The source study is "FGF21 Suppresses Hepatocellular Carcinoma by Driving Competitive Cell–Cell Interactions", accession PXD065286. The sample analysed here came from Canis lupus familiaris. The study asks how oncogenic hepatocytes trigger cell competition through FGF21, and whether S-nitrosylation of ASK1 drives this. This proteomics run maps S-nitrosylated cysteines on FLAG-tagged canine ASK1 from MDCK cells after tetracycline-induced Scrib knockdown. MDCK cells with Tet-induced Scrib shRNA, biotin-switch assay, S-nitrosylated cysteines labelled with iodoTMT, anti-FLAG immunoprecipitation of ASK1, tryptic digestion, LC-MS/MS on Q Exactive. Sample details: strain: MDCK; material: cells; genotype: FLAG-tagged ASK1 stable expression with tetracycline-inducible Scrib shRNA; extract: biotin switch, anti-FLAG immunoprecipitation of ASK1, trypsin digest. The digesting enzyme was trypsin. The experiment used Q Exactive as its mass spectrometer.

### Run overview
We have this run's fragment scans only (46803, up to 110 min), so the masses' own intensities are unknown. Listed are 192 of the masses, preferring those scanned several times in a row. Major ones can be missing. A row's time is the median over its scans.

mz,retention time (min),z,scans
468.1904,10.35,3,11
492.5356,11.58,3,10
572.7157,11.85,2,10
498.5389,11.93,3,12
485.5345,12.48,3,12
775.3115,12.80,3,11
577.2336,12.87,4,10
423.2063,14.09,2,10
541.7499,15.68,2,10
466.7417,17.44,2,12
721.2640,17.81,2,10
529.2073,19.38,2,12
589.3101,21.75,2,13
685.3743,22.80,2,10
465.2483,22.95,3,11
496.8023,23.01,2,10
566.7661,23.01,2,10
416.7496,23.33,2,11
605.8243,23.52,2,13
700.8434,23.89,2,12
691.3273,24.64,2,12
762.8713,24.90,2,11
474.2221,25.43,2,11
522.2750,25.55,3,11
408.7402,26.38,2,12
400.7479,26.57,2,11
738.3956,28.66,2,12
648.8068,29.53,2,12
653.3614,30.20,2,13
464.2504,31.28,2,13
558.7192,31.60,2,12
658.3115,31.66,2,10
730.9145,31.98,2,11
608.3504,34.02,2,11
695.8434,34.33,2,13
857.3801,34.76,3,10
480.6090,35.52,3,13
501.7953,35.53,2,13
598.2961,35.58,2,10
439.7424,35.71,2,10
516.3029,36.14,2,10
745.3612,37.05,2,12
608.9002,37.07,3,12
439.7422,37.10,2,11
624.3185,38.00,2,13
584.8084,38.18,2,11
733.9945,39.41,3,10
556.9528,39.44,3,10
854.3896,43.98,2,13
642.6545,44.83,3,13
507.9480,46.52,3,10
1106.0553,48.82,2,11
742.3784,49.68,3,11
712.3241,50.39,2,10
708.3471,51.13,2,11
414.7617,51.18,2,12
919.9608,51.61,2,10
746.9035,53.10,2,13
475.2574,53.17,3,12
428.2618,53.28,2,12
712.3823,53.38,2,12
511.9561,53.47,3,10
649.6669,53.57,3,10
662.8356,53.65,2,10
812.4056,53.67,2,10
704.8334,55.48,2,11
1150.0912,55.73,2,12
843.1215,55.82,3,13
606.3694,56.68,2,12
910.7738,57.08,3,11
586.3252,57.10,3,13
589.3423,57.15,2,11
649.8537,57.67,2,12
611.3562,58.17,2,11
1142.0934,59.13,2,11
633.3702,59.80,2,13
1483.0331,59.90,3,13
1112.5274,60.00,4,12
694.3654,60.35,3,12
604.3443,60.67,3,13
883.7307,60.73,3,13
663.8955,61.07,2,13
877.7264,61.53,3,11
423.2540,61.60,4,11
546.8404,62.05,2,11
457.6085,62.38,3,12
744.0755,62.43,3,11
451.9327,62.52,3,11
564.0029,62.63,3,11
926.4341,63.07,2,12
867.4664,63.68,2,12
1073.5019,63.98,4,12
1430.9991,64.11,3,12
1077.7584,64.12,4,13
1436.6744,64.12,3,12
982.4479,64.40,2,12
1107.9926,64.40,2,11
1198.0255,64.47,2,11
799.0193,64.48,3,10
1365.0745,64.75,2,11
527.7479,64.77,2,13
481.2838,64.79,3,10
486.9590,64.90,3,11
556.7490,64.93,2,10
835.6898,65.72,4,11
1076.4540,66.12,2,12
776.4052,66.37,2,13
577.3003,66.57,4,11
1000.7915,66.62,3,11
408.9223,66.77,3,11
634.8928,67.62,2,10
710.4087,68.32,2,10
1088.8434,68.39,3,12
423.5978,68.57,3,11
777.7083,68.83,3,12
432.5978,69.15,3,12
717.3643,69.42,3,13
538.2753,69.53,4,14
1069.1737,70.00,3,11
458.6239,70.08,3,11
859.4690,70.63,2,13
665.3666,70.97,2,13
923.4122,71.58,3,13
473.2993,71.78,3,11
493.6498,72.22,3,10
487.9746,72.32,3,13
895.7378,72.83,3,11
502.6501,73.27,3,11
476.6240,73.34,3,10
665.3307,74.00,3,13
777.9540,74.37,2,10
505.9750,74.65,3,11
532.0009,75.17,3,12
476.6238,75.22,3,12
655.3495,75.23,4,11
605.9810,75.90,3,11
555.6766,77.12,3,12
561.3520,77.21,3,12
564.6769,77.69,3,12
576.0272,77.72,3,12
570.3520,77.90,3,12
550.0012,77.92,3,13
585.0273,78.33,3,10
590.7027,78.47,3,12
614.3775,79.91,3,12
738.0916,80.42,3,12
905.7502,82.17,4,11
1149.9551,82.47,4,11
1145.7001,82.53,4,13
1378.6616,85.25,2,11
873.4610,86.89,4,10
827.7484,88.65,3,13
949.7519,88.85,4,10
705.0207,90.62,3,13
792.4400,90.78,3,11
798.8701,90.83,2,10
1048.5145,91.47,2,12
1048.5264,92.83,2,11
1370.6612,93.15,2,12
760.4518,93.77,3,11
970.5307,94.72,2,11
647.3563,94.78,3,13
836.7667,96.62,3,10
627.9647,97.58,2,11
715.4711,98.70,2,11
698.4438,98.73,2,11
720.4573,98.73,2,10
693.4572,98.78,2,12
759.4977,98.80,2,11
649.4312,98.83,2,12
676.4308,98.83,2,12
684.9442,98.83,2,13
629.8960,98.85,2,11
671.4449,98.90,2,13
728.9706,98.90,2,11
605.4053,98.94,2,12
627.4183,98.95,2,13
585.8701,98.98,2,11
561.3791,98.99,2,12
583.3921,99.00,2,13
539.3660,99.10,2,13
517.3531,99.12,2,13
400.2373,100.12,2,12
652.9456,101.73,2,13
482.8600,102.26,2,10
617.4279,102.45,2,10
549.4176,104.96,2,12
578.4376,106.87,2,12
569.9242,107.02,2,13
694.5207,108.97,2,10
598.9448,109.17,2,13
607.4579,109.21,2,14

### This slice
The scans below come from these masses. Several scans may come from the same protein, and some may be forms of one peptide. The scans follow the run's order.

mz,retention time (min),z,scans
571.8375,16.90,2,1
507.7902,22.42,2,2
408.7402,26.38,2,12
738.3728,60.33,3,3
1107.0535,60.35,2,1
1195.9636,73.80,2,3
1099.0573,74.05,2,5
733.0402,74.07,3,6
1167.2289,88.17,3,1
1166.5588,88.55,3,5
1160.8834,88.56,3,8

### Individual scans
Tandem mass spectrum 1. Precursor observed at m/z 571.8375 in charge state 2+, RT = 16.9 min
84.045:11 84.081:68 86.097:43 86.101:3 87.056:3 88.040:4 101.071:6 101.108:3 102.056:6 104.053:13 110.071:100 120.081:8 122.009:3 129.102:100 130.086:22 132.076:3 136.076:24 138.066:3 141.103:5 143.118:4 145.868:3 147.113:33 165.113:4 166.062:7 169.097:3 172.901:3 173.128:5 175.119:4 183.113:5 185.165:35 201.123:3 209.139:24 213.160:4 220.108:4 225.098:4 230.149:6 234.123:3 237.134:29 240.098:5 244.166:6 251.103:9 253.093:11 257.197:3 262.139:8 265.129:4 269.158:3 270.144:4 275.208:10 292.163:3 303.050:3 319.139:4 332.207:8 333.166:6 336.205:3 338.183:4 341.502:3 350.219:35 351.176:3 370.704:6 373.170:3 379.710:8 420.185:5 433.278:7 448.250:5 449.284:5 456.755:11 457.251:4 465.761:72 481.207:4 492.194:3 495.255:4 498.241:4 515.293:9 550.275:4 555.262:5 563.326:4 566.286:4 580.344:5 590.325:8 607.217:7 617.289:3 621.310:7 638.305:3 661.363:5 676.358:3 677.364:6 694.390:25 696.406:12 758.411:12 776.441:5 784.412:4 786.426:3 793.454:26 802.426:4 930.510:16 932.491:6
Suggested sequence: LVHVNFGTKK
ID confidence: confident, 99%
Other contenders: none in contention
From: Transferrin receptor protein 1 (TFRC, Q9GLD3)
Ion assignments: 147.113 -> y(1) +K, 275.208 -> y(2) +K, 433.278 -> y(4) +GT, 580.344 -> y(5) +F, 694.390 -> y(6) +N, 793.454 -> y(7) +V, 930.510 -> y(8) +H, 465.761 -> y(8)^2+, 515.293 -> y(9)^2+ +V, 213.160 -> b(2) +LV, 350.219 -> b(3) +H, 449.284 -> b(4) +V, 563.326 -> b(5) +N, 129.102 -> y(1)-H2O, 130.086 -> y(1)-NH3, 257.197 -> y(2)-H2O, 677.364 -> y(6)-NH3, 776.441 -> y(7)-NH3, 456.755 -> y(8)-H2O^2+, 457.251 -> y(8)-NH3^2+, 332.207 -> b(3)-H2O, 185.165 -> a(2), 209.139 -> int(VH-CO), 230.149 -> int(TK), 237.134 -> int(VH), 319.139 -> int(NFG), 336.205 -> int(VHV), 351.176 -> int(HVN), 420.185 -> int(NFGT), 84.081 -> Imm-K-NH3, 86.097 -> Imm-L/I, 87.056 -> Imm-N, 101.108 -> Imm-K, 110.071 -> Imm-H, 120.081 -> Imm-F

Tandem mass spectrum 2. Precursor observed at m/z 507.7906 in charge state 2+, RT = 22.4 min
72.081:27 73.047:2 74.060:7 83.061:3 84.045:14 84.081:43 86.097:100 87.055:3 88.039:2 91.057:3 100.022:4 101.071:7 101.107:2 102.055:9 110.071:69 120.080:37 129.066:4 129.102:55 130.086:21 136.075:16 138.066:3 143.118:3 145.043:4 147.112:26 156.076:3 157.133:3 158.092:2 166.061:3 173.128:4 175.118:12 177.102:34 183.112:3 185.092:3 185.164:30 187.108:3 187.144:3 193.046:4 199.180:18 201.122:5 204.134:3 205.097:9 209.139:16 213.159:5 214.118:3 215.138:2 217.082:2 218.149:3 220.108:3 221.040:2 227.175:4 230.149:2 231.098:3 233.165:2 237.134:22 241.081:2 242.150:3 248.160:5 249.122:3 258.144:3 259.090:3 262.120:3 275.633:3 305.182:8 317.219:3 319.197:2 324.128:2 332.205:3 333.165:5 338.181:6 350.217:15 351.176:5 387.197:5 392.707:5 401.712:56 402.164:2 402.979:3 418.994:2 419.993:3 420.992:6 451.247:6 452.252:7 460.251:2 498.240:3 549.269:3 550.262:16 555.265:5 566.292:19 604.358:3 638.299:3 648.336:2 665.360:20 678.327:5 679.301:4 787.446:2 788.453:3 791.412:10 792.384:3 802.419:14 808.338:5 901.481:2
Against scan 1, the neutral mass is about 128.09 Da lighter. The peaks in common include scan 1's b(2), b(3) and y(1). Shifted by that mass: scan 1's y(4) to 305.182 (y(3) here), y(5) to 452.252 (y(4) here), y(6) to 566.292 (y(5) here), y(7) to 665.360 (y(6) here), y(8) to 802.419 (y(7) here).
Suggested sequence: LVHVNFGTK
ID confidence: confident, 99%
Other contenders: none in contention
From: Transferrin receptor protein 1 (TFRC, Q9GLD3)
Ion assignments: 147.112 -> y(1) +K, 248.160 -> y(2) +T, 305.182 -> y(3) +G, 452.252 -> y(4) +F, 566.292 -> y(5) +N, 665.360 -> y(6) +V, 802.419 -> y(7) +H, 401.712 -> y(7)^2+, 901.481 -> y(8) +V, 451.247 -> y(8)^2+, 213.159 -> b(2) +LV, 350.217 -> b(3) +H, 129.102 -> y(1)-H2O, 130.086 -> y(1)-NH3, 230.149 -> y(2)-H2O, 549.269 -> y(5)-NH3, 648.336 -> y(6)-NH3, 392.707 -> y(7)-H2O^2+, 332.205 -> b(3)-H2O, 185.164 -> a(2), 177.102 -> int(FG-CO), 205.097 -> int(FG), 209.139 -> int(VH-CO), 214.118 -> int(VN), 237.134 -> int(VH), 262.120 -> int(NF), 351.176 -> int(HVN), 72.081 -> Imm-V, 74.060 -> Imm-T, 84.081 -> Imm-K-NH3, 86.097 -> Imm-L/I, 87.055 -> Imm-N, 101.107 -> Imm-K, 110.071 -> Imm-H, 120.080 -> Imm-F

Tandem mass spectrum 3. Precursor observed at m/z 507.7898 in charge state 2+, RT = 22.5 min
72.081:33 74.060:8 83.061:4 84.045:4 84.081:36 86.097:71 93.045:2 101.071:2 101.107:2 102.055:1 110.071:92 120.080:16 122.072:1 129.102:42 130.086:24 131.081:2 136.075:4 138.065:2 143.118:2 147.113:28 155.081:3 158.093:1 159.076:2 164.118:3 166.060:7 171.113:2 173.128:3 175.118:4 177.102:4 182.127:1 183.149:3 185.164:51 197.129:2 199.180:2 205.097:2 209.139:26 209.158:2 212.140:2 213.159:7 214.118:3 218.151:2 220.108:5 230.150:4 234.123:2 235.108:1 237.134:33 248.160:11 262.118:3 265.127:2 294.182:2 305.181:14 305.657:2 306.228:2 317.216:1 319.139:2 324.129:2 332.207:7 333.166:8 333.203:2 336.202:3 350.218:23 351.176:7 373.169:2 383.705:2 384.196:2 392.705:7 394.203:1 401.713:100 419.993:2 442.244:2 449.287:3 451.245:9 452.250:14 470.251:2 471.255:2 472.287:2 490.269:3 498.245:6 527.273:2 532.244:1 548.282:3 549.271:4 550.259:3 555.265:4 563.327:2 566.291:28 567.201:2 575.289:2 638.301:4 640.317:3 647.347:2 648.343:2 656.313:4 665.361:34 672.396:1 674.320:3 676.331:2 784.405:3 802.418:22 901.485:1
Same precursor as scan 2 and at about the same time. Shared peaks include scan 2's y(3), y(4), y(5), y(6), y(7), y(7)^2+, y(8) and y(8)^2+.
Suggested sequence: LVHVNFGTK
ID confidence: confident, 99%
Other contenders: none in contention
From: Transferrin receptor protein 1 (TFRC, Q9GLD3)
Ion assignments: 147.113 -> y(1) +K, 248.160 -> y(2) +T, 305.181 -> y(3) +G, 452.250 -> y(4) +F, 566.291 -> y(5) +N, 665.361 -> y(6) +V, 802.418 -> y(7) +H, 401.713 -> y(7)^2+, 901.485 -> y(8) +V, 451.245 -> y(8)^2+, 213.159 -> b(2) +LV, 350.218 -> b(3) +H, 449.287 -> b(4) +V, 563.327 -> b(5) +N, 129.102 -> y(1)-H2O, 130.086 -> y(1)-NH3, 230.150 -> y(2)-H2O, 548.282 -> y(5)-H2O, 549.271 -> y(5)-NH3, 647.347 -> y(6)-H2O, 784.405 -> y(7)-H2O, 392.705 -> y(7)-H2O^2+, 442.244 -> y(8)-H2O^2+, 332.207 -> b(3)-H2O, 185.164 -> a(2), 131.081 -> int(GT-CO), 159.076 -> int(GT), 177.102 -> int(FG-CO), 205.097 -> int(FG), 209.139 -> int(VH-CO), 214.118 -> int(VN), 234.123 -> int(NF-CO), 237.134 -> int(VH), 262.118 -> int(NF), 319.139 -> int(NFG), 336.202 -> int(VHV), 351.176 -> int(HVN), 498.245 -> int(HVNF), 72.081 -> Imm-V, 74.060 -> Imm-T, 84.081 -> Imm-K-NH3, 86.097 -> Imm-L/I, 101.107 -> Imm-K, 110.071 -> Imm-H, 120.080 -> Imm-F

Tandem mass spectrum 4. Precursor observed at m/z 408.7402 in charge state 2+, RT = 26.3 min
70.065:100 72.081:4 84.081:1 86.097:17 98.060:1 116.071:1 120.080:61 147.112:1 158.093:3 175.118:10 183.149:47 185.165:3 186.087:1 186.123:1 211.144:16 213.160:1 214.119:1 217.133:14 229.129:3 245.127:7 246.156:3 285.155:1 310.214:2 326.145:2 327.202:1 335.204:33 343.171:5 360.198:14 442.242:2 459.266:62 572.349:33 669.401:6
Suggested sequence: FPIVNAR
ID confidence: confident, 99%
Other contenders: none in contention
From: Transferrin receptor protein 1 (TFRC, Q9GLD3)
Ion assignments: 175.118 -> y(1) +R, 246.156 -> y(2) +A, 360.198 -> y(3) +N, 459.266 -> y(4) +V, 572.349 -> y(5) +I, 669.401 -> y(6) +P, 335.204 -> y(6)^2+, 245.127 -> b(2) +FP, 158.093 -> y(1)-NH3, 229.129 -> y(2)-NH3, 343.171 -> y(3)-NH3, 442.242 -> y(4)-NH3, 217.133 -> a(2), 183.149 -> int(PI-CO), 185.165 -> int(IV-CO), 186.087 -> int(NA), 186.123 -> int(VN-CO), 211.144 -> int(PI), 213.160 -> int(IV), 214.119 -> int(VN), 285.155 -> int(VNA), 310.214 -> int(PIV), 327.202 -> int(IVN), 70.065 -> Imm-P, 72.081 -> Imm-V, 86.097 -> Imm-L/I, 120.080 -> Imm-F

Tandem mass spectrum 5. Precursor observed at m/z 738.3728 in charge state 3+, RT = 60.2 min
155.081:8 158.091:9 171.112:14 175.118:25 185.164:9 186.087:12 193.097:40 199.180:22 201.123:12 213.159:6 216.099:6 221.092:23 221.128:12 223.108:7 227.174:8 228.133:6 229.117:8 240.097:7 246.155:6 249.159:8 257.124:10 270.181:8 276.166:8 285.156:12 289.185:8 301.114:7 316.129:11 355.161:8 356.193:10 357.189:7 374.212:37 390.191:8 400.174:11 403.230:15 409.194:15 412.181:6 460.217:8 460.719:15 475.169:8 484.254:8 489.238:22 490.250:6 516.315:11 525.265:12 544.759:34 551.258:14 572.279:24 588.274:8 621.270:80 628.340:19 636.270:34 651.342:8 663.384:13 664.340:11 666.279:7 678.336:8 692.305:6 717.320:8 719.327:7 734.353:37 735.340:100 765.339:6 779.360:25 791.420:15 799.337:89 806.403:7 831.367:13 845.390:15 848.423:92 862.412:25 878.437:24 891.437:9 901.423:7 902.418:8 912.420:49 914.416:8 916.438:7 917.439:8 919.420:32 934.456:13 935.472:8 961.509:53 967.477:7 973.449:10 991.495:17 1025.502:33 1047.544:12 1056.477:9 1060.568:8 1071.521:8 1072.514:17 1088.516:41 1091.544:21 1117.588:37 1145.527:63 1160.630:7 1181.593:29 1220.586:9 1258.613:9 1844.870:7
Suggested sequence: VANAQSYNALGVLIYM(+15.99)DQAR
ID confidence: confident, 99%
Other contenders: none in contention
From: Transferrin receptor protein 1 (TFRC, Q9GLD3)
Ion assignments: 175.118 -> y(1) +R, 246.155 -> y(2) +A, 374.212 -> y(3) +Q, 489.238 -> y(4) +D, 636.270 -> y(5) +M(+15.99), 799.337 -> y(6) +Y, 400.174 -> y(6)^2+, 912.420 -> y(7) +I, 1025.502 -> y(8) +L, 1181.593 -> y(10) +GV, 171.112 -> b(2) +VA, 285.156 -> b(3) +N, 356.193 -> b(4) +A, 484.254 -> b(5) +Q, 734.353 -> b(7) +SY, 919.420 -> b(9) +NA, 158.091 -> y(1)-NH3, 357.189 -> y(3)-NH3, 572.279 -> y(5)-CH4SO, 735.340 -> y(6)-CH4SO, 848.423 -> y(7)-CH4SO, 961.509 -> y(8)-CH4SO, 1060.568 -> y(9)-CH4SO, 717.320 -> b(7)-NH3, 831.367 -> b(8)-NH3, 901.423 -> b(9)-H2O, 1071.521 -> b(11)-H2O, 1072.514 -> b(11)-NH3, 257.124 -> int(ANA), 270.181 -> int(LGV)
Further peaks fit a co-eluting peptide: LGEHNIDVLEGNEQFINAAK, charge 3, m/z 737.71; its peaks: 289.185 -> y(3), 403.230 -> y(4), 516.315 -> y(5), 551.258 -> b(5), 663.384 -> y(6), 664.340 -> b(6), 779.360 -> b(7), 878.437 -> b(8), 1091.544 -> y(10), 1220.586 -> y(11)

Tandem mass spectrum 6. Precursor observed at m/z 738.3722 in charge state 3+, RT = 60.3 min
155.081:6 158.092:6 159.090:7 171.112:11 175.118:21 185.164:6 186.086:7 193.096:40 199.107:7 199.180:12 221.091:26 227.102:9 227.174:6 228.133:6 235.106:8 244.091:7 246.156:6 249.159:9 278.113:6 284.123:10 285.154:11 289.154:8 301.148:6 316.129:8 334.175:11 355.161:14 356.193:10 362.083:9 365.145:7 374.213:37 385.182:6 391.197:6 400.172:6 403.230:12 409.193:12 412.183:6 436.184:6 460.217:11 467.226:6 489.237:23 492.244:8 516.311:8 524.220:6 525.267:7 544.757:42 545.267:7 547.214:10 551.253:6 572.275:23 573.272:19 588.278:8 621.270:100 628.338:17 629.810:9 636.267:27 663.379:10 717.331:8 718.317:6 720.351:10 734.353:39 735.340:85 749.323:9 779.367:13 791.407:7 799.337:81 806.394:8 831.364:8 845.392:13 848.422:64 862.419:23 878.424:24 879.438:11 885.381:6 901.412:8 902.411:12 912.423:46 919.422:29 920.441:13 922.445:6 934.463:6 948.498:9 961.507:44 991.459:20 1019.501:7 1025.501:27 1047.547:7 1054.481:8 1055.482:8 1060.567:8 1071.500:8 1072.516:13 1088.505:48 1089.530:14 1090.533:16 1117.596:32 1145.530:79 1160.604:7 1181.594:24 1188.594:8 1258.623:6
Same precursor as scan 5 and at about the same time. Shared peaks include that scan's y(3), y(4), y(5), y(6), y(6)^2+, y(7), y(8) and y(10).
Suggested sequence: VANAQSYNALGVLIYM(+15.99)DQAR
ID confidence: confident, 99%
Other contenders: none in contention
From: Transferrin receptor protein 1 (TFRC, Q9GLD3)
Ion assignments: 175.118 -> y(1) +R, 246.156 -> y(2) +A, 374.213 -> y(3) +Q, 489.237 -> y(4) +D, 636.267 -> y(5) +M(+15.99), 799.337 -> y(6) +Y, 400.172 -> y(6)^2+, 912.423 -> y(7) +I, 1025.501 -> y(8) +L, 1181.594 -> y(10) +GV, 171.112 -> b(2) +VA, 285.154 -> b(3) +N, 356.193 -> b(4) +A, 734.353 -> b(7) +QSY, 919.422 -> b(9) +NA, 1089.530 -> b(11) +LG, 1188.594 -> b(12) +V, 158.092 -> y(1)-NH3, 572.275 -> y(5)-CH4SO, 735.340 -> y(6)-CH4SO, 848.422 -> y(7)-CH4SO, 961.507 -> y(8)-CH4SO, 1060.567 -> y(9)-CH4SO, 1117.596 -> y(10)-CH4SO, 920.441 -> y(16)-H2O^2+, 467.226 -> b(5)-NH3, 831.364 -> b(8)-NH3, 901.412 -> b(9)-H2O, 1160.604 -> a(12), 365.145 -> int(SYN), 385.182 -> int(ANAQ), 436.184 -> int(SYNA), 1090.533 -> b(11) isotope
Further peaks fit a co-eluting peptide: LGEHNIDVLEGNEQFINAAK, charge 3, m/z 737.71; its peaks: 403.230 -> y(4), 516.311 -> y(5), 551.253 -> b(5), 663.379 -> y(6), 779.367 -> b(7)

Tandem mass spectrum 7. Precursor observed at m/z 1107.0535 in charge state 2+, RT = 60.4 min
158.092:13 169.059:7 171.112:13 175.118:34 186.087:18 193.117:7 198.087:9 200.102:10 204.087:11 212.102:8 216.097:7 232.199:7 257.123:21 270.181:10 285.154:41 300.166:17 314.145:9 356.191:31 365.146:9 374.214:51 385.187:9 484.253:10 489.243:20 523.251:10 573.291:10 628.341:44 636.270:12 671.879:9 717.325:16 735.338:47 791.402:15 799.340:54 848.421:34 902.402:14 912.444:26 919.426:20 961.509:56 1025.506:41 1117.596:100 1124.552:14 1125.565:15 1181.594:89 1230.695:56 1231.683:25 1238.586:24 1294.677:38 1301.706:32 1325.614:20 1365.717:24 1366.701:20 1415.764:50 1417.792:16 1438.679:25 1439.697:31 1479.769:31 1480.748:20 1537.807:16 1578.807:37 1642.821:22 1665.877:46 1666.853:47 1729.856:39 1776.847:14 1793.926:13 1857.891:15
Same neutral mass as scan 6, in a different charge state and at about the same time. The peaks in common include scan 6's b(9), y(1), y(3), y(4), y(5), y(6), y(8) and y(10).
Suggested sequence: VANAQSYNALGVLIYM(+15.99)DQAR
ID confidence: confident, 99%
Other contenders: none in contention
From: Transferrin receptor protein 1 (TFRC, Q9GLD3)
Ion assignments: 175.118 -> y(1) +R, 374.214 -> y(3) +QA, 489.243 -> y(4) +D, 636.270 -> y(5) +M(+15.99), 799.340 -> y(6) +Y, 1025.506 -> y(8) +LI, 1181.594 -> y(10) +GV, 1294.677 -> y(11) +L, 1365.717 -> y(12) +A, 1479.769 -> y(13) +N, 1642.821 -> y(14) +Y, 1729.856 -> y(15) +S, 1857.891 -> y(16) +Q, 171.112 -> b(2) +VA, 285.154 -> b(3) +N, 356.191 -> b(4) +A, 484.253 -> b(5) +Q, 919.426 -> b(9), 158.092 -> y(1)-NH3, 735.338 -> y(6)-CH4SO, 848.421 -> y(7)-CH4SO, 961.509 -> y(8)-CH4SO, 1117.596 -> y(10)-CH4SO, 1415.764 -> y(13)-CH4SO, 717.325 -> b(7)-NH3, 902.402 -> b(9)-NH3, 257.123 -> int(ANA), 270.181 -> int(LGV), 314.145 -> int(NAQ), 365.146 -> int(SYN)

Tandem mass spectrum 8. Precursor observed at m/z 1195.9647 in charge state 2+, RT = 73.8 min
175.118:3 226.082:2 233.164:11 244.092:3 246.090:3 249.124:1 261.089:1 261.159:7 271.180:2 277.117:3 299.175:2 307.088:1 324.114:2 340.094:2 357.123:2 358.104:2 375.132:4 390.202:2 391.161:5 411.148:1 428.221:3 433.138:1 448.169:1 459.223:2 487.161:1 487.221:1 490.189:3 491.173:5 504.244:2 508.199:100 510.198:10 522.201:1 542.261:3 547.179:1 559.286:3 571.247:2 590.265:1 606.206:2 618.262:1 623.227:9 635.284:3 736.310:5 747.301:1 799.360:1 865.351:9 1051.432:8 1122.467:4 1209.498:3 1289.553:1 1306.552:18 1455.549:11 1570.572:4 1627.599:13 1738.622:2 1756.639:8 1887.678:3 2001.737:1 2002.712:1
Suggested sequence: LFENMEGDC[+45.9877]PSAWEIDPSC[+45.9877]R
ID confidence: probable, 90%
Other contenders: none in contention
From: Transferrin receptor protein 1 (TFRC, Q9GLD3)
Ion assignments: 175.118 -> y(1) +R, 324.114 -> y(2) +C[+45.9877], 411.148 -> y(3) +S, 508.199 -> y(4) +P, 623.227 -> y(5) +D, 736.310 -> y(6) +I, 865.351 -> y(7) +E, 1051.432 -> y(8) +W, 1122.467 -> y(9) +A, 1209.498 -> y(10) +S, 1306.552 -> y(11) +P, 1455.549 -> y(12) +C[+45.9877], 1570.572 -> y(13) +D, 1627.599 -> y(14) +G, 1756.639 -> y(15) +E, 1887.678 -> y(16) +M, 2001.737 -> y(17) +N, 261.159 -> b(2) +LF, 390.202 -> b(3) +E, 504.244 -> b(4) +N, 635.284 -> b(5) +M, 307.088 -> y(2)-NH3, 490.189 -> y(4)-H2O, 491.173 -> y(4)-NH3, 606.206 -> y(5)-NH3, 1738.622 -> y(15)-H2O, 487.221 -> b(4)-NH3, 618.262 -> b(5)-NH3, 747.301 -> b(6)-NH3, 233.164 -> a(2), 226.082 -> int(EN-H2O), 244.092 -> int(EN), 246.090 -> int(NM), 249.124 -> int(FE-CO), 261.089 -> int(ME), 277.117 -> int(FE), 357.123 -> int(ENM-H2O), 375.132 -> int(ENM), 391.161 -> int(FEN), 433.138 -> int(MEGD), 522.201 -> int(FENM), 571.247 -> int(PSAWE)

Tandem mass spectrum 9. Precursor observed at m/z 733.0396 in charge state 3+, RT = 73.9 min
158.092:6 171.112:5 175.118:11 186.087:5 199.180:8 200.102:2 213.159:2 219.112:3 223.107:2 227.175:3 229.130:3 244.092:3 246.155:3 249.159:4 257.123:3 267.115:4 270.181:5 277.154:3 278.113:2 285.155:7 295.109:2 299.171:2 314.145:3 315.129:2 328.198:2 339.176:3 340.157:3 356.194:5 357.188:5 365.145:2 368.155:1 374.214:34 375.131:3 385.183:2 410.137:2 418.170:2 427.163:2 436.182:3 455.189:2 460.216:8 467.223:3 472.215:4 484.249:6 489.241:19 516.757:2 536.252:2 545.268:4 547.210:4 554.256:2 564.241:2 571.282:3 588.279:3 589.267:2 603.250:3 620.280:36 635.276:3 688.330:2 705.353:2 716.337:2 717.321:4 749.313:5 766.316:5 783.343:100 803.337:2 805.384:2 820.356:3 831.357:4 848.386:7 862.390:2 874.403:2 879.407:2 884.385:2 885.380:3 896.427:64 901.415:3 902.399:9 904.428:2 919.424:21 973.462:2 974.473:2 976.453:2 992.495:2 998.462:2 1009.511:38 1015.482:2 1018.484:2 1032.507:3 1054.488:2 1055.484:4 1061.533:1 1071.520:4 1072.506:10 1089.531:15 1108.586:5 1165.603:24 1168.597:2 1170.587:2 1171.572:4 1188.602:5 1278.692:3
Against scan 7, the neutral mass is about 16.00 Da lighter. Shared peaks include scan 7's b(2), b(3), b(4), b(5), b(9), y(1), y(3) and y(4). Moved by the same mass: scan 7's y(5) to 620.280, y(6) to 783.343, y(8) to 1009.511, y(10) to 1165.603, y(11) to 1278.692.
Suggested sequence: VANAQSYNALGVLIYMDQAR
ID confidence: confident, 99%
Other contenders: none in contention
From: Transferrin receptor protein 1 (TFRC, Q9GLD3)
Ion assignments: 175.118 -> y(1) +R, 246.155 -> y(2) +A, 374.214 -> y(3) +Q, 489.241 -> y(4) +D, 620.280 -> y(5) +M, 783.343 -> y(6) +Y, 896.427 -> y(7) +I, 1009.511 -> y(8) +L, 1108.586 -> y(9) +V, 1165.603 -> y(10) +G, 1278.692 -> y(11) +L, 171.112 -> b(2) +VA, 285.155 -> b(3) +N, 356.194 -> b(4) +A, 484.249 -> b(5) +Q, 571.282 -> b(6) +S, 848.386 -> b(8) +YN, 919.424 -> b(9) +A, 1032.507 -> b(10) +L, 1089.531 -> b(11) +G, 1188.602 -> b(12) +V, 158.092 -> y(1)-NH3, 229.130 -> y(2)-NH3, 357.188 -> y(3)-NH3, 472.215 -> y(4)-NH3, 603.250 -> y(5)-NH3, 766.316 -> y(6)-NH3, 879.407 -> y(7)-NH3, 467.223 -> b(5)-NH3, 554.256 -> b(6)-NH3, 716.337 -> b(7)-H2O, 717.321 -> b(7)-NH3, 831.357 -> b(8)-NH3, 901.415 -> b(9)-H2O, 902.399 -> b(9)-NH3, 1015.482 -> b(10)-NH3, 1071.520 -> b(11)-H2O, 1072.506 -> b(11)-NH3, 1170.587 -> b(12)-H2O, 1171.572 -> b(12)-NH3, 328.198 -> a(4), 1061.533 -> a(11), 186.087 -> int(AN), 199.180 -> int(LI-CO), 200.102 -> int(AQ), 213.159 -> int(VL), 227.175 -> int(LI), 244.092 -> int(DQ), 249.159 -> int(IY-CO), 257.123 -> int(ANA), 267.115 -> int(YM-CO), 270.181 -> int(LGV), 277.154 -> int(IY), 278.113 -> int(YN), 295.109 -> int(YM), 299.171 -> int(NAL), 314.145 -> int(NAQ), 315.129 -> int(DQA), 365.145 -> int(SYN), 375.131 -> int(MDQ), 385.183 -> int(ANAQ), 410.137 -> int(YMD), 436.182 -> int(SYNA)

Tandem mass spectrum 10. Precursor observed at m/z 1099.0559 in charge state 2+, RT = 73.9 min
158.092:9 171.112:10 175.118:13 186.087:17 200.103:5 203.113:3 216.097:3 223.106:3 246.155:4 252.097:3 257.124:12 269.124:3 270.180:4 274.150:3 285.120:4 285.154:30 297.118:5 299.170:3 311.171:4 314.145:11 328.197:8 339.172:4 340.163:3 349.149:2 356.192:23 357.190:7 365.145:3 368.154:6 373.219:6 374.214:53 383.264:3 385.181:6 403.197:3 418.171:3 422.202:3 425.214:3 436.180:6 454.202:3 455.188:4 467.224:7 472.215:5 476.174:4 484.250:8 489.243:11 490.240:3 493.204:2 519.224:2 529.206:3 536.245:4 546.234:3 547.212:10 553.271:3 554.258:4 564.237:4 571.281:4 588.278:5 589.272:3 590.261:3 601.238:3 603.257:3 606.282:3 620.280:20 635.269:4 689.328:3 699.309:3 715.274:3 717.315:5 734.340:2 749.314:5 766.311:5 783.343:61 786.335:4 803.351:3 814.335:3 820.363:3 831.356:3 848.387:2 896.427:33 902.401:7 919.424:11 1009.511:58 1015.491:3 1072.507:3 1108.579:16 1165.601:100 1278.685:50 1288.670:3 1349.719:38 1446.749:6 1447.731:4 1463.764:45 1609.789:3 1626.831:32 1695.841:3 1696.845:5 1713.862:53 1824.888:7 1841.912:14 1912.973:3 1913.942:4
Same neutral mass as scan 9, in a different charge state and at about the same time. The peaks in common include scan 9's y(4), y(5), y(6), y(7), y(8), y(9), y(10) and y(11).
Suggested sequence: VANAQSYNALGVLIYMDQAR
ID confidence: confident, 99%
Other contenders: none in contention
From: Transferrin receptor protein 1 (TFRC, Q9GLD3)
Ion assignments: 175.118 -> y(1) +R, 246.155 -> y(2) +A, 374.214 -> y(3) +Q, 489.243 -> y(4) +D, 620.280 -> y(5) +M, 783.343 -> y(6) +Y, 896.427 -> y(7) +I, 1009.511 -> y(8) +L, 1108.579 -> y(9) +V, 1165.601 -> y(10) +G, 1278.685 -> y(11) +L, 1349.719 -> y(12) +A, 1463.764 -> y(13) +N, 1626.831 -> y(14) +Y, 1713.862 -> y(15) +S, 1841.912 -> y(16) +Q, 171.112 -> b(2) +VA, 285.154 -> b(3) +N, 356.192 -> b(4) +A, 484.250 -> b(5) +Q, 571.281 -> b(6) +S, 734.340 -> b(7) +Y, 848.387 -> b(8) +N, 919.424 -> b(9) +A, 158.092 -> y(1)-NH3, 357.190 -> y(3)-NH3, 472.215 -> y(4)-NH3, 603.257 -> y(5)-NH3, 766.311 -> y(6)-NH3, 1446.749 -> y(13)-NH3, 1609.789 -> y(14)-NH3, 1695.841 -> y(15)-H2O, 1696.845 -> y(15)-NH3, 1824.888 -> y(16)-NH3, 467.224 -> b(5)-NH3, 553.271 -> b(6)-H2O, 554.258 -> b(6)-NH3, 717.315 -> b(7)-NH3, 831.356 -> b(8)-NH3, 902.401 -> b(9)-NH3, 1015.491 -> b(10)-NH3, 1072.507 -> b(11)-NH3, 328.197 -> a(4), 186.087 -> int(AN), 200.103 -> int(AQ), 216.097 -> int(QS), 257.124 -> int(ANA), 270.180 -> int(LGV), 299.170 -> int(NAL), 314.145 -> int(NAQ), 349.149 -> int(YNA), 365.145 -> int(SYN), 383.264 -> int(LGVL), 385.181 -> int(ANAQ), 436.180 -> int(SYNA), 493.204 -> int(QSYN)

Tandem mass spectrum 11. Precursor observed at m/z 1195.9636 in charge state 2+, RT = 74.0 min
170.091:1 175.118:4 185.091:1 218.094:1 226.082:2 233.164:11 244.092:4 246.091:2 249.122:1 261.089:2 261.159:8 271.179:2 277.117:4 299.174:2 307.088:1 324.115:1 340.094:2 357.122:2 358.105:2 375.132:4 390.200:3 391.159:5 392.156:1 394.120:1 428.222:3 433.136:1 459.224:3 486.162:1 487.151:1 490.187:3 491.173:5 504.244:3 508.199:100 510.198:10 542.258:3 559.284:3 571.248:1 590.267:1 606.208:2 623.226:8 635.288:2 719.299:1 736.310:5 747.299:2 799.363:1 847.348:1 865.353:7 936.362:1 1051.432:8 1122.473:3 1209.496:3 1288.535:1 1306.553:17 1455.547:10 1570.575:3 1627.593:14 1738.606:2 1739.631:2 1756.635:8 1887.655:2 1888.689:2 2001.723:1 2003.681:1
The same precursor as scan 8 and at about the same time. Shared peaks include scan 8's y(9), y(10), y(11), y(12), y(13), y(14), y(15) and y(17).
Suggested sequence: LFENMEGDC[+45.9877]PSAWEIDPSC[+45.9877]R
ID confidence: probable, 90%
Other contenders: none in contention
From: Transferrin receptor protein 1 (TFRC, Q9GLD3)
Ion assignments: 175.118 -> y(1) +R, 324.115 -> y(2) +C[+45.9877], 508.199 -> y(4) +PS, 623.226 -> y(5) +D, 736.310 -> y(6) +I, 865.353 -> y(7) +E, 1051.432 -> y(8) +W, 1122.473 -> y(9) +A, 1209.496 -> y(10) +S, 1306.553 -> y(11) +P, 1455.547 -> y(12) +C[+45.9877], 1570.575 -> y(13) +D, 1627.593 -> y(14) +G, 1756.635 -> y(15) +E, 2001.723 -> y(17) +NM, 261.159 -> b(2) +LF, 390.200 -> b(3) +E, 504.244 -> b(4) +N, 635.288 -> b(5) +M, 307.088 -> y(2)-NH3, 394.120 -> y(3)-NH3, 490.187 -> y(4)-H2O, 491.173 -> y(4)-NH3, 847.348 -> y(7)-H2O, 1288.535 -> y(11)-H2O, 747.299 -> b(6)-NH3, 233.164 -> a(2), 185.091 -> int(PS), 218.094 -> int(NM-CO), 226.082 -> int(EN-H2O), 244.092 -> int(EN), 246.091 -> int(NM), 249.122 -> int(FE-CO), 261.089 -> int(ME), 277.117 -> int(FE), 357.122 -> int(ENM-H2O), 375.132 -> int(ENM), 391.159 -> int(FEN), 433.136 -> int(MEGD), 571.248 -> int(PSAWE)

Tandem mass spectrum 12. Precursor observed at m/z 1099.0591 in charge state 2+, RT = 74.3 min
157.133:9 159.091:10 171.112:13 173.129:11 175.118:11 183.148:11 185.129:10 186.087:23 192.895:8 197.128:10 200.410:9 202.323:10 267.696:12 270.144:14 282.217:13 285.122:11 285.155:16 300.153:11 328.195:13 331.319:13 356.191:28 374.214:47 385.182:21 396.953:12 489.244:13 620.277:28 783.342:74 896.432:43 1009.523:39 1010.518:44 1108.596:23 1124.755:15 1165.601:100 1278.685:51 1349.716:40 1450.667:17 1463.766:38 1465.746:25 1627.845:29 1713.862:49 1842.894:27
The same precursor as scan 10 and at about the same time. Recurring here: scan 10's y(6), y(7), y(8), y(10), y(11), y(12), y(13) and y(15).
Suggested sequence: VANAQSYNALGVLIYMDQAR
ID confidence: confident, 99%
Other contenders: none in contention
From: Transferrin receptor protein 1 (TFRC, Q9GLD3)
Ion assignments: 175.118 -> y(1) +R, 374.214 -> y(3) +QA, 489.244 -> y(4) +D, 620.277 -> y(5) +M, 783.342 -> y(6) +Y, 896.432 -> y(7) +I, 1009.523 -> y(8) +L, 1165.601 -> y(10) +GV, 1278.685 -> y(11) +L, 1349.716 -> y(12) +A, 1463.766 -> y(13) +N, 1713.862 -> y(15) +SY, 171.112 -> b(2) +VA, 285.155 -> b(3) +N, 356.191 -> b(4) +A, 328.195 -> a(4), 157.133 -> int(AL-CO), 185.129 -> int(AL), 186.087 -> int(AN), 385.182 -> int(ANAQ), 1010.518 -> y(8) isotope

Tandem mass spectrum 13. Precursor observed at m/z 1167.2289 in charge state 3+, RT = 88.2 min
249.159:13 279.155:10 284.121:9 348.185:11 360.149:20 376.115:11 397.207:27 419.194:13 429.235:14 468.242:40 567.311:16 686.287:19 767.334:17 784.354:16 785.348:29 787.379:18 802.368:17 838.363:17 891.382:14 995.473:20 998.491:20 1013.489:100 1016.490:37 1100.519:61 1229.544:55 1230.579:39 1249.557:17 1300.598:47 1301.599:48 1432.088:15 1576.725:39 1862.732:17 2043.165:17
Suggested sequence: SSNAQNTVTIVDM(+15.99)ESDLVYLAESPEGYVAYSK with an M+3 precursor
ID confidence: probable, 90%
Other contenders: none in contention
From: Transferrin receptor protein 1 (TFRC, Q9GLD3)
Ion assignments: 397.207 -> y(3) +YSK, 468.242 -> y(4) +A, 567.311 -> y(5) +V, 1013.489 -> y(9), 1100.519 -> y(10) +S, 1229.544 -> y(11) +E, 1300.598 -> y(12) +A, 1576.725 -> y(14) +YL, 360.149 -> b(4), 802.368 -> b(8), 1016.490 -> b(10) +TI, 1230.579 -> b(12) +VD, 995.473 -> y(9)-H2O, 784.354 -> b(8)-H2O, 785.348 -> b(8)-NH3, 998.491 -> b(10)-H2O, 284.121 -> int(PEG), 429.235 -> int(TIVD), 1301.599 -> y(12) isotope

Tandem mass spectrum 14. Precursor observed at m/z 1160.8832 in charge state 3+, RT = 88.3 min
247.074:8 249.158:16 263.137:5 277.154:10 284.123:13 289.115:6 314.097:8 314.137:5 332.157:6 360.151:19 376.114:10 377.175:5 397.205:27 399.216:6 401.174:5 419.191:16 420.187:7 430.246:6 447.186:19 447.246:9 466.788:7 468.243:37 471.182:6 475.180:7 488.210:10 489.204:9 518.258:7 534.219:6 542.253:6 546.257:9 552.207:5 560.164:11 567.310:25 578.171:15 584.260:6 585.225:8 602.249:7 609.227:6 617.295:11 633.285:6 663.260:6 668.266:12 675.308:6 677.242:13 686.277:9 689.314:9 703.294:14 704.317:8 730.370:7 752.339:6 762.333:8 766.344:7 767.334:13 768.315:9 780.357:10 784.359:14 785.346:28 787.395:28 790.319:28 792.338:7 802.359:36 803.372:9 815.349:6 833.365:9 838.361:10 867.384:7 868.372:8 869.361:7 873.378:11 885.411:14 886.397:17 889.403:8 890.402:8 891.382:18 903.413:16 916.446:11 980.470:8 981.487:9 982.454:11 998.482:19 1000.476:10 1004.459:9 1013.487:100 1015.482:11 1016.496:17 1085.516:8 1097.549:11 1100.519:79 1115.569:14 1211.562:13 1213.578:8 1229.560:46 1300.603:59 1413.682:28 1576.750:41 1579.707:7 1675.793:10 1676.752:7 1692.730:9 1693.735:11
Suggested sequence: SSNAQNTVTIVDMESDLVYLAESPEGYVAYSK
ID confidence: confident, 99%
Other contenders: none in contention
From: Transferrin receptor protein 1 (TFRC, Q9GLD3)
Ion assignments: 397.205 -> y(3) +YSK, 468.243 -> y(4) +A, 567.310 -> y(5) +V, 730.370 -> y(6) +Y, 787.395 -> y(7) +G, 916.446 -> y(8) +E, 1013.487 -> y(9) +P, 1100.519 -> y(10) +S, 1229.560 -> y(11) +E, 1300.603 -> y(12) +A, 1413.682 -> y(13) +L, 1576.750 -> y(14) +Y, 1675.793 -> y(15) +V, 289.115 -> b(3) +SSN, 360.151 -> b(4) +A, 488.210 -> b(5) +Q, 602.249 -> b(6) +N, 703.294 -> b(7) +T, 802.359 -> b(8) +V, 903.413 -> b(9) +T, 1016.496 -> b(10) +I, 1115.569 -> b(11) +V, 1692.730 -> b(16), 542.253 -> y(10)-NH3^2+, 1211.562 -> y(11)-H2O, 780.357 -> y(14)-NH3^2+, 471.182 -> b(5)-NH3, 585.225 -> b(6)-NH3, 686.277 -> b(7)-NH3, 784.359 -> b(8)-H2O, 785.346 -> b(8)-NH3, 885.411 -> b(9)-H2O, 886.397 -> b(9)-NH3, 998.482 -> b(10)-H2O, 1097.549 -> b(11)-H2O, 1213.578 -> b(12)-NH3, 332.157 -> a(4), 247.074 -> int(DM), 249.158 -> int(YL-CO), 263.137 -> int(VY), 277.154 -> int(YL), 284.123 -> int(PEG), 376.114 -> int(DME), 401.174 -> int(SNAQ), 447.186 -> int(PEGY), 475.180 -> int(VDME), 546.257 -> int(PEGYV), 1693.735 -> b(16) isotope

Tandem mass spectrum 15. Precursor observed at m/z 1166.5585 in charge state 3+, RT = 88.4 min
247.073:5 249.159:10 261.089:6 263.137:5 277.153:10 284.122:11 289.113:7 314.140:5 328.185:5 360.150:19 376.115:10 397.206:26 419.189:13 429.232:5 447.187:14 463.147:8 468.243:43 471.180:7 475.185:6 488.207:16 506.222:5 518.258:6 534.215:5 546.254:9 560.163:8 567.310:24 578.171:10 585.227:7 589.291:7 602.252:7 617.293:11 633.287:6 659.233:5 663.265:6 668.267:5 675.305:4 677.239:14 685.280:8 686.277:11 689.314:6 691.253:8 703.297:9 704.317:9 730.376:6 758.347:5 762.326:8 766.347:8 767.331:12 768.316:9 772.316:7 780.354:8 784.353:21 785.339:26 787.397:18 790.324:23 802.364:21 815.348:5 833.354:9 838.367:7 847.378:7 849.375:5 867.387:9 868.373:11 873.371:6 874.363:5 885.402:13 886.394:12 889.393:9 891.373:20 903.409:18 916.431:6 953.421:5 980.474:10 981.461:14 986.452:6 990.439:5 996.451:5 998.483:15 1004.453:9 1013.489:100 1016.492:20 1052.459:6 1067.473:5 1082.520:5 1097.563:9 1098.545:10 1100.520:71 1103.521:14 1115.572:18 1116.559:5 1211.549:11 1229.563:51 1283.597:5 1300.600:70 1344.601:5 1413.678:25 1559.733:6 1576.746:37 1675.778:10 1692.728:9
Suggested sequence: SSNAQNTVTIVDM(+15.99)ESDLVYLAESPEGYVAYSK with an M+1 precursor
ID confidence: probable, 90%
Other contenders: none in contention
From: Transferrin receptor protein 1 (TFRC, Q9GLD3)
Ion assignments: 397.206 -> y(3) +YSK, 468.243 -> y(4) +A, 567.310 -> y(5) +V, 730.376 -> y(6) +Y, 787.397 -> y(7) +G, 916.431 -> y(8) +E, 1013.489 -> y(9) +P, 1100.520 -> y(10) +S, 1229.563 -> y(11) +E, 1300.600 -> y(12) +A, 1413.678 -> y(13) +L, 1576.746 -> y(14) +Y, 289.113 -> b(3) +SSN, 360.150 -> b(4) +A, 488.207 -> b(5) +Q, 602.252 -> b(6) +N, 703.297 -> b(7) +T, 802.364 -> b(8) +V, 903.409 -> b(9) +T, 1016.492 -> b(10) +I, 1115.572 -> b(11) +V, 1082.520 -> y(10)-H2O, 1211.549 -> y(11)-H2O, 1559.733 -> y(14)-NH3, 471.180 -> b(5)-NH3, 585.227 -> b(6)-NH3, 685.280 -> b(7)-H2O, 686.277 -> b(7)-NH3, 784.353 -> b(8)-H2O, 785.339 -> b(8)-NH3, 885.402 -> b(9)-H2O, 886.394 -> b(9)-NH3, 998.483 -> b(10)-H2O, 1097.563 -> b(11)-H2O, 1098.545 -> b(11)-NH3, 675.305 -> a(7), 249.159 -> int(YL-CO), 263.137 -> int(VY), 277.153 -> int(YL), 284.122 -> int(PEG), 328.185 -> int(IVD), 429.232 -> int(TIVD), 447.187 -> int(PEGY), 546.254 -> int(PEGYV), 617.293 -> int(PEGYVA)

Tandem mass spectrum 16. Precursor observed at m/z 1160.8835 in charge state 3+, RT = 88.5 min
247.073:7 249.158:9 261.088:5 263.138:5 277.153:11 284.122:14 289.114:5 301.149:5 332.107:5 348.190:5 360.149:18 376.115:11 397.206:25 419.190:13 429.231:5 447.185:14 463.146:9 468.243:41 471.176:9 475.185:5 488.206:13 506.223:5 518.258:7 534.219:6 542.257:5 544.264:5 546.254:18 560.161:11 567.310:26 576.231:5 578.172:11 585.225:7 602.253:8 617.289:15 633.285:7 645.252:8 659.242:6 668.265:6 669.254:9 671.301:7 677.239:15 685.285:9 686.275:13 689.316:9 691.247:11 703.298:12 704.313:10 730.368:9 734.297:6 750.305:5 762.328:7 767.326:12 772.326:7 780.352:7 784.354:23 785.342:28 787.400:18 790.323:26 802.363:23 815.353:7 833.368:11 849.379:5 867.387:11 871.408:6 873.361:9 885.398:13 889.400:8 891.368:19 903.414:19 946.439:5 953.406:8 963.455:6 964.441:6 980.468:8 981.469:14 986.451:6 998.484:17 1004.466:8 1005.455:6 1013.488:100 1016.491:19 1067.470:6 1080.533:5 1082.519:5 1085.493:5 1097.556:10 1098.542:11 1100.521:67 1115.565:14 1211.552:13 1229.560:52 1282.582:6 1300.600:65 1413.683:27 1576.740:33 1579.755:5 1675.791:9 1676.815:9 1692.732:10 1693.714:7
The same precursor as scan 14 and at about the same time. The peaks in common include scan 14's y(6), y(7), y(9), y(10), y(11), y(12), y(13) and y(14).
Suggested sequence: SSNAQNTVTIVDMESDLVYLAESPEGYVAYSK
ID confidence: confident, 99%
Other contenders: none in contention
From: Transferrin receptor protein 1 (TFRC, Q9GLD3)
Ion assignments: 397.206 -> y(3) +YSK, 468.243 -> y(4) +A, 567.310 -> y(5) +V, 730.368 -> y(6) +Y, 787.400 -> y(7) +G, 1013.488 -> y(9) +PE, 1100.521 -> y(10) +S, 1229.560 -> y(11) +E, 1300.600 -> y(12) +A, 1413.683 -> y(13) +L, 1576.740 -> y(14) +Y, 289.114 -> b(3) +SSN, 360.149 -> b(4) +A, 488.206 -> b(5) +Q, 602.253 -> b(6) +N, 703.298 -> b(7) +T, 802.363 -> b(8) +V, 903.414 -> b(9) +T, 1016.491 -> b(10) +I, 1115.565 -> b(11) +V, 1692.732 -> b(16), 1082.519 -> y(10)-H2O, 542.257 -> y(10)-NH3^2+, 1211.552 -> y(11)-H2O, 1282.582 -> y(12)-H2O, 471.176 -> b(5)-NH3, 585.225 -> b(6)-NH3, 685.285 -> b(7)-H2O, 686.275 -> b(7)-NH3, 784.354 -> b(8)-H2O, 785.342 -> b(8)-NH3, 885.398 -> b(9)-H2O, 998.484 -> b(10)-H2O, 1097.556 -> b(11)-H2O, 1098.542 -> b(11)-NH3, 247.073 -> int(DM), 249.158 -> int(YL-CO), 261.088 -> int(ME), 263.138 -> int(VY), 277.153 -> int(YL), 284.122 -> int(PEG), 332.107 -> int(ESD), 348.190 -> int(YLA), 376.115 -> int(DME), 429.231 -> int(TIVD), 447.185 -> int(PEGY), 463.146 -> int(DMES), 475.185 -> int(VDME), 546.254 -> int(PEGYV), 617.289 -> int(PEGYVA)

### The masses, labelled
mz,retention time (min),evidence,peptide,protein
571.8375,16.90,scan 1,LVHVNFGTKK,TFRC
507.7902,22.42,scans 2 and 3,LVHVNFGTK,TFRC
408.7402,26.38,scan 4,FPIVNAR,TFRC
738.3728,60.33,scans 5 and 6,VANAQSYNALGVLIYM(+15.99)DQAR,TFRC
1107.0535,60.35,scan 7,VANAQSYNALGVLIYM(+15.99)DQAR,TFRC
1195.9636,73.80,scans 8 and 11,LFENMEGDC[+45.9877]PSAWEIDPSC[+45.9877]R,TFRC
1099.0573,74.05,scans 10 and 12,VANAQSYNALGVLIYMDQAR,TFRC
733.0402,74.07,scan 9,VANAQSYNALGVLIYMDQAR,TFRC
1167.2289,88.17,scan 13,SSNAQNTVTIVDM(+15.99)ESDLVYLAESPEGYVAYSK with an M+3 precursor,TFRC
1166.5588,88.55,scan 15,SSNAQNTVTIVDM(+15.99)ESDLVYLAESPEGYVAYSK with an M+1 precursor,TFRC
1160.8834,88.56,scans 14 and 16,SSNAQNTVTIVDMESDLVYLAESPEGYVAYSK,TFRC

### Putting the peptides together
- Scans 1, 2, 3, 4, 5, 6, 7, 8, 9, 10, 11, 12, 13, 14, 15 and 16: 6 peptides of Transferrin receptor protein 1 (TFRC, Q9GLD3). These scans cover residues 203-234, 242-251, 278-304 and 355-374 of its 770 residues.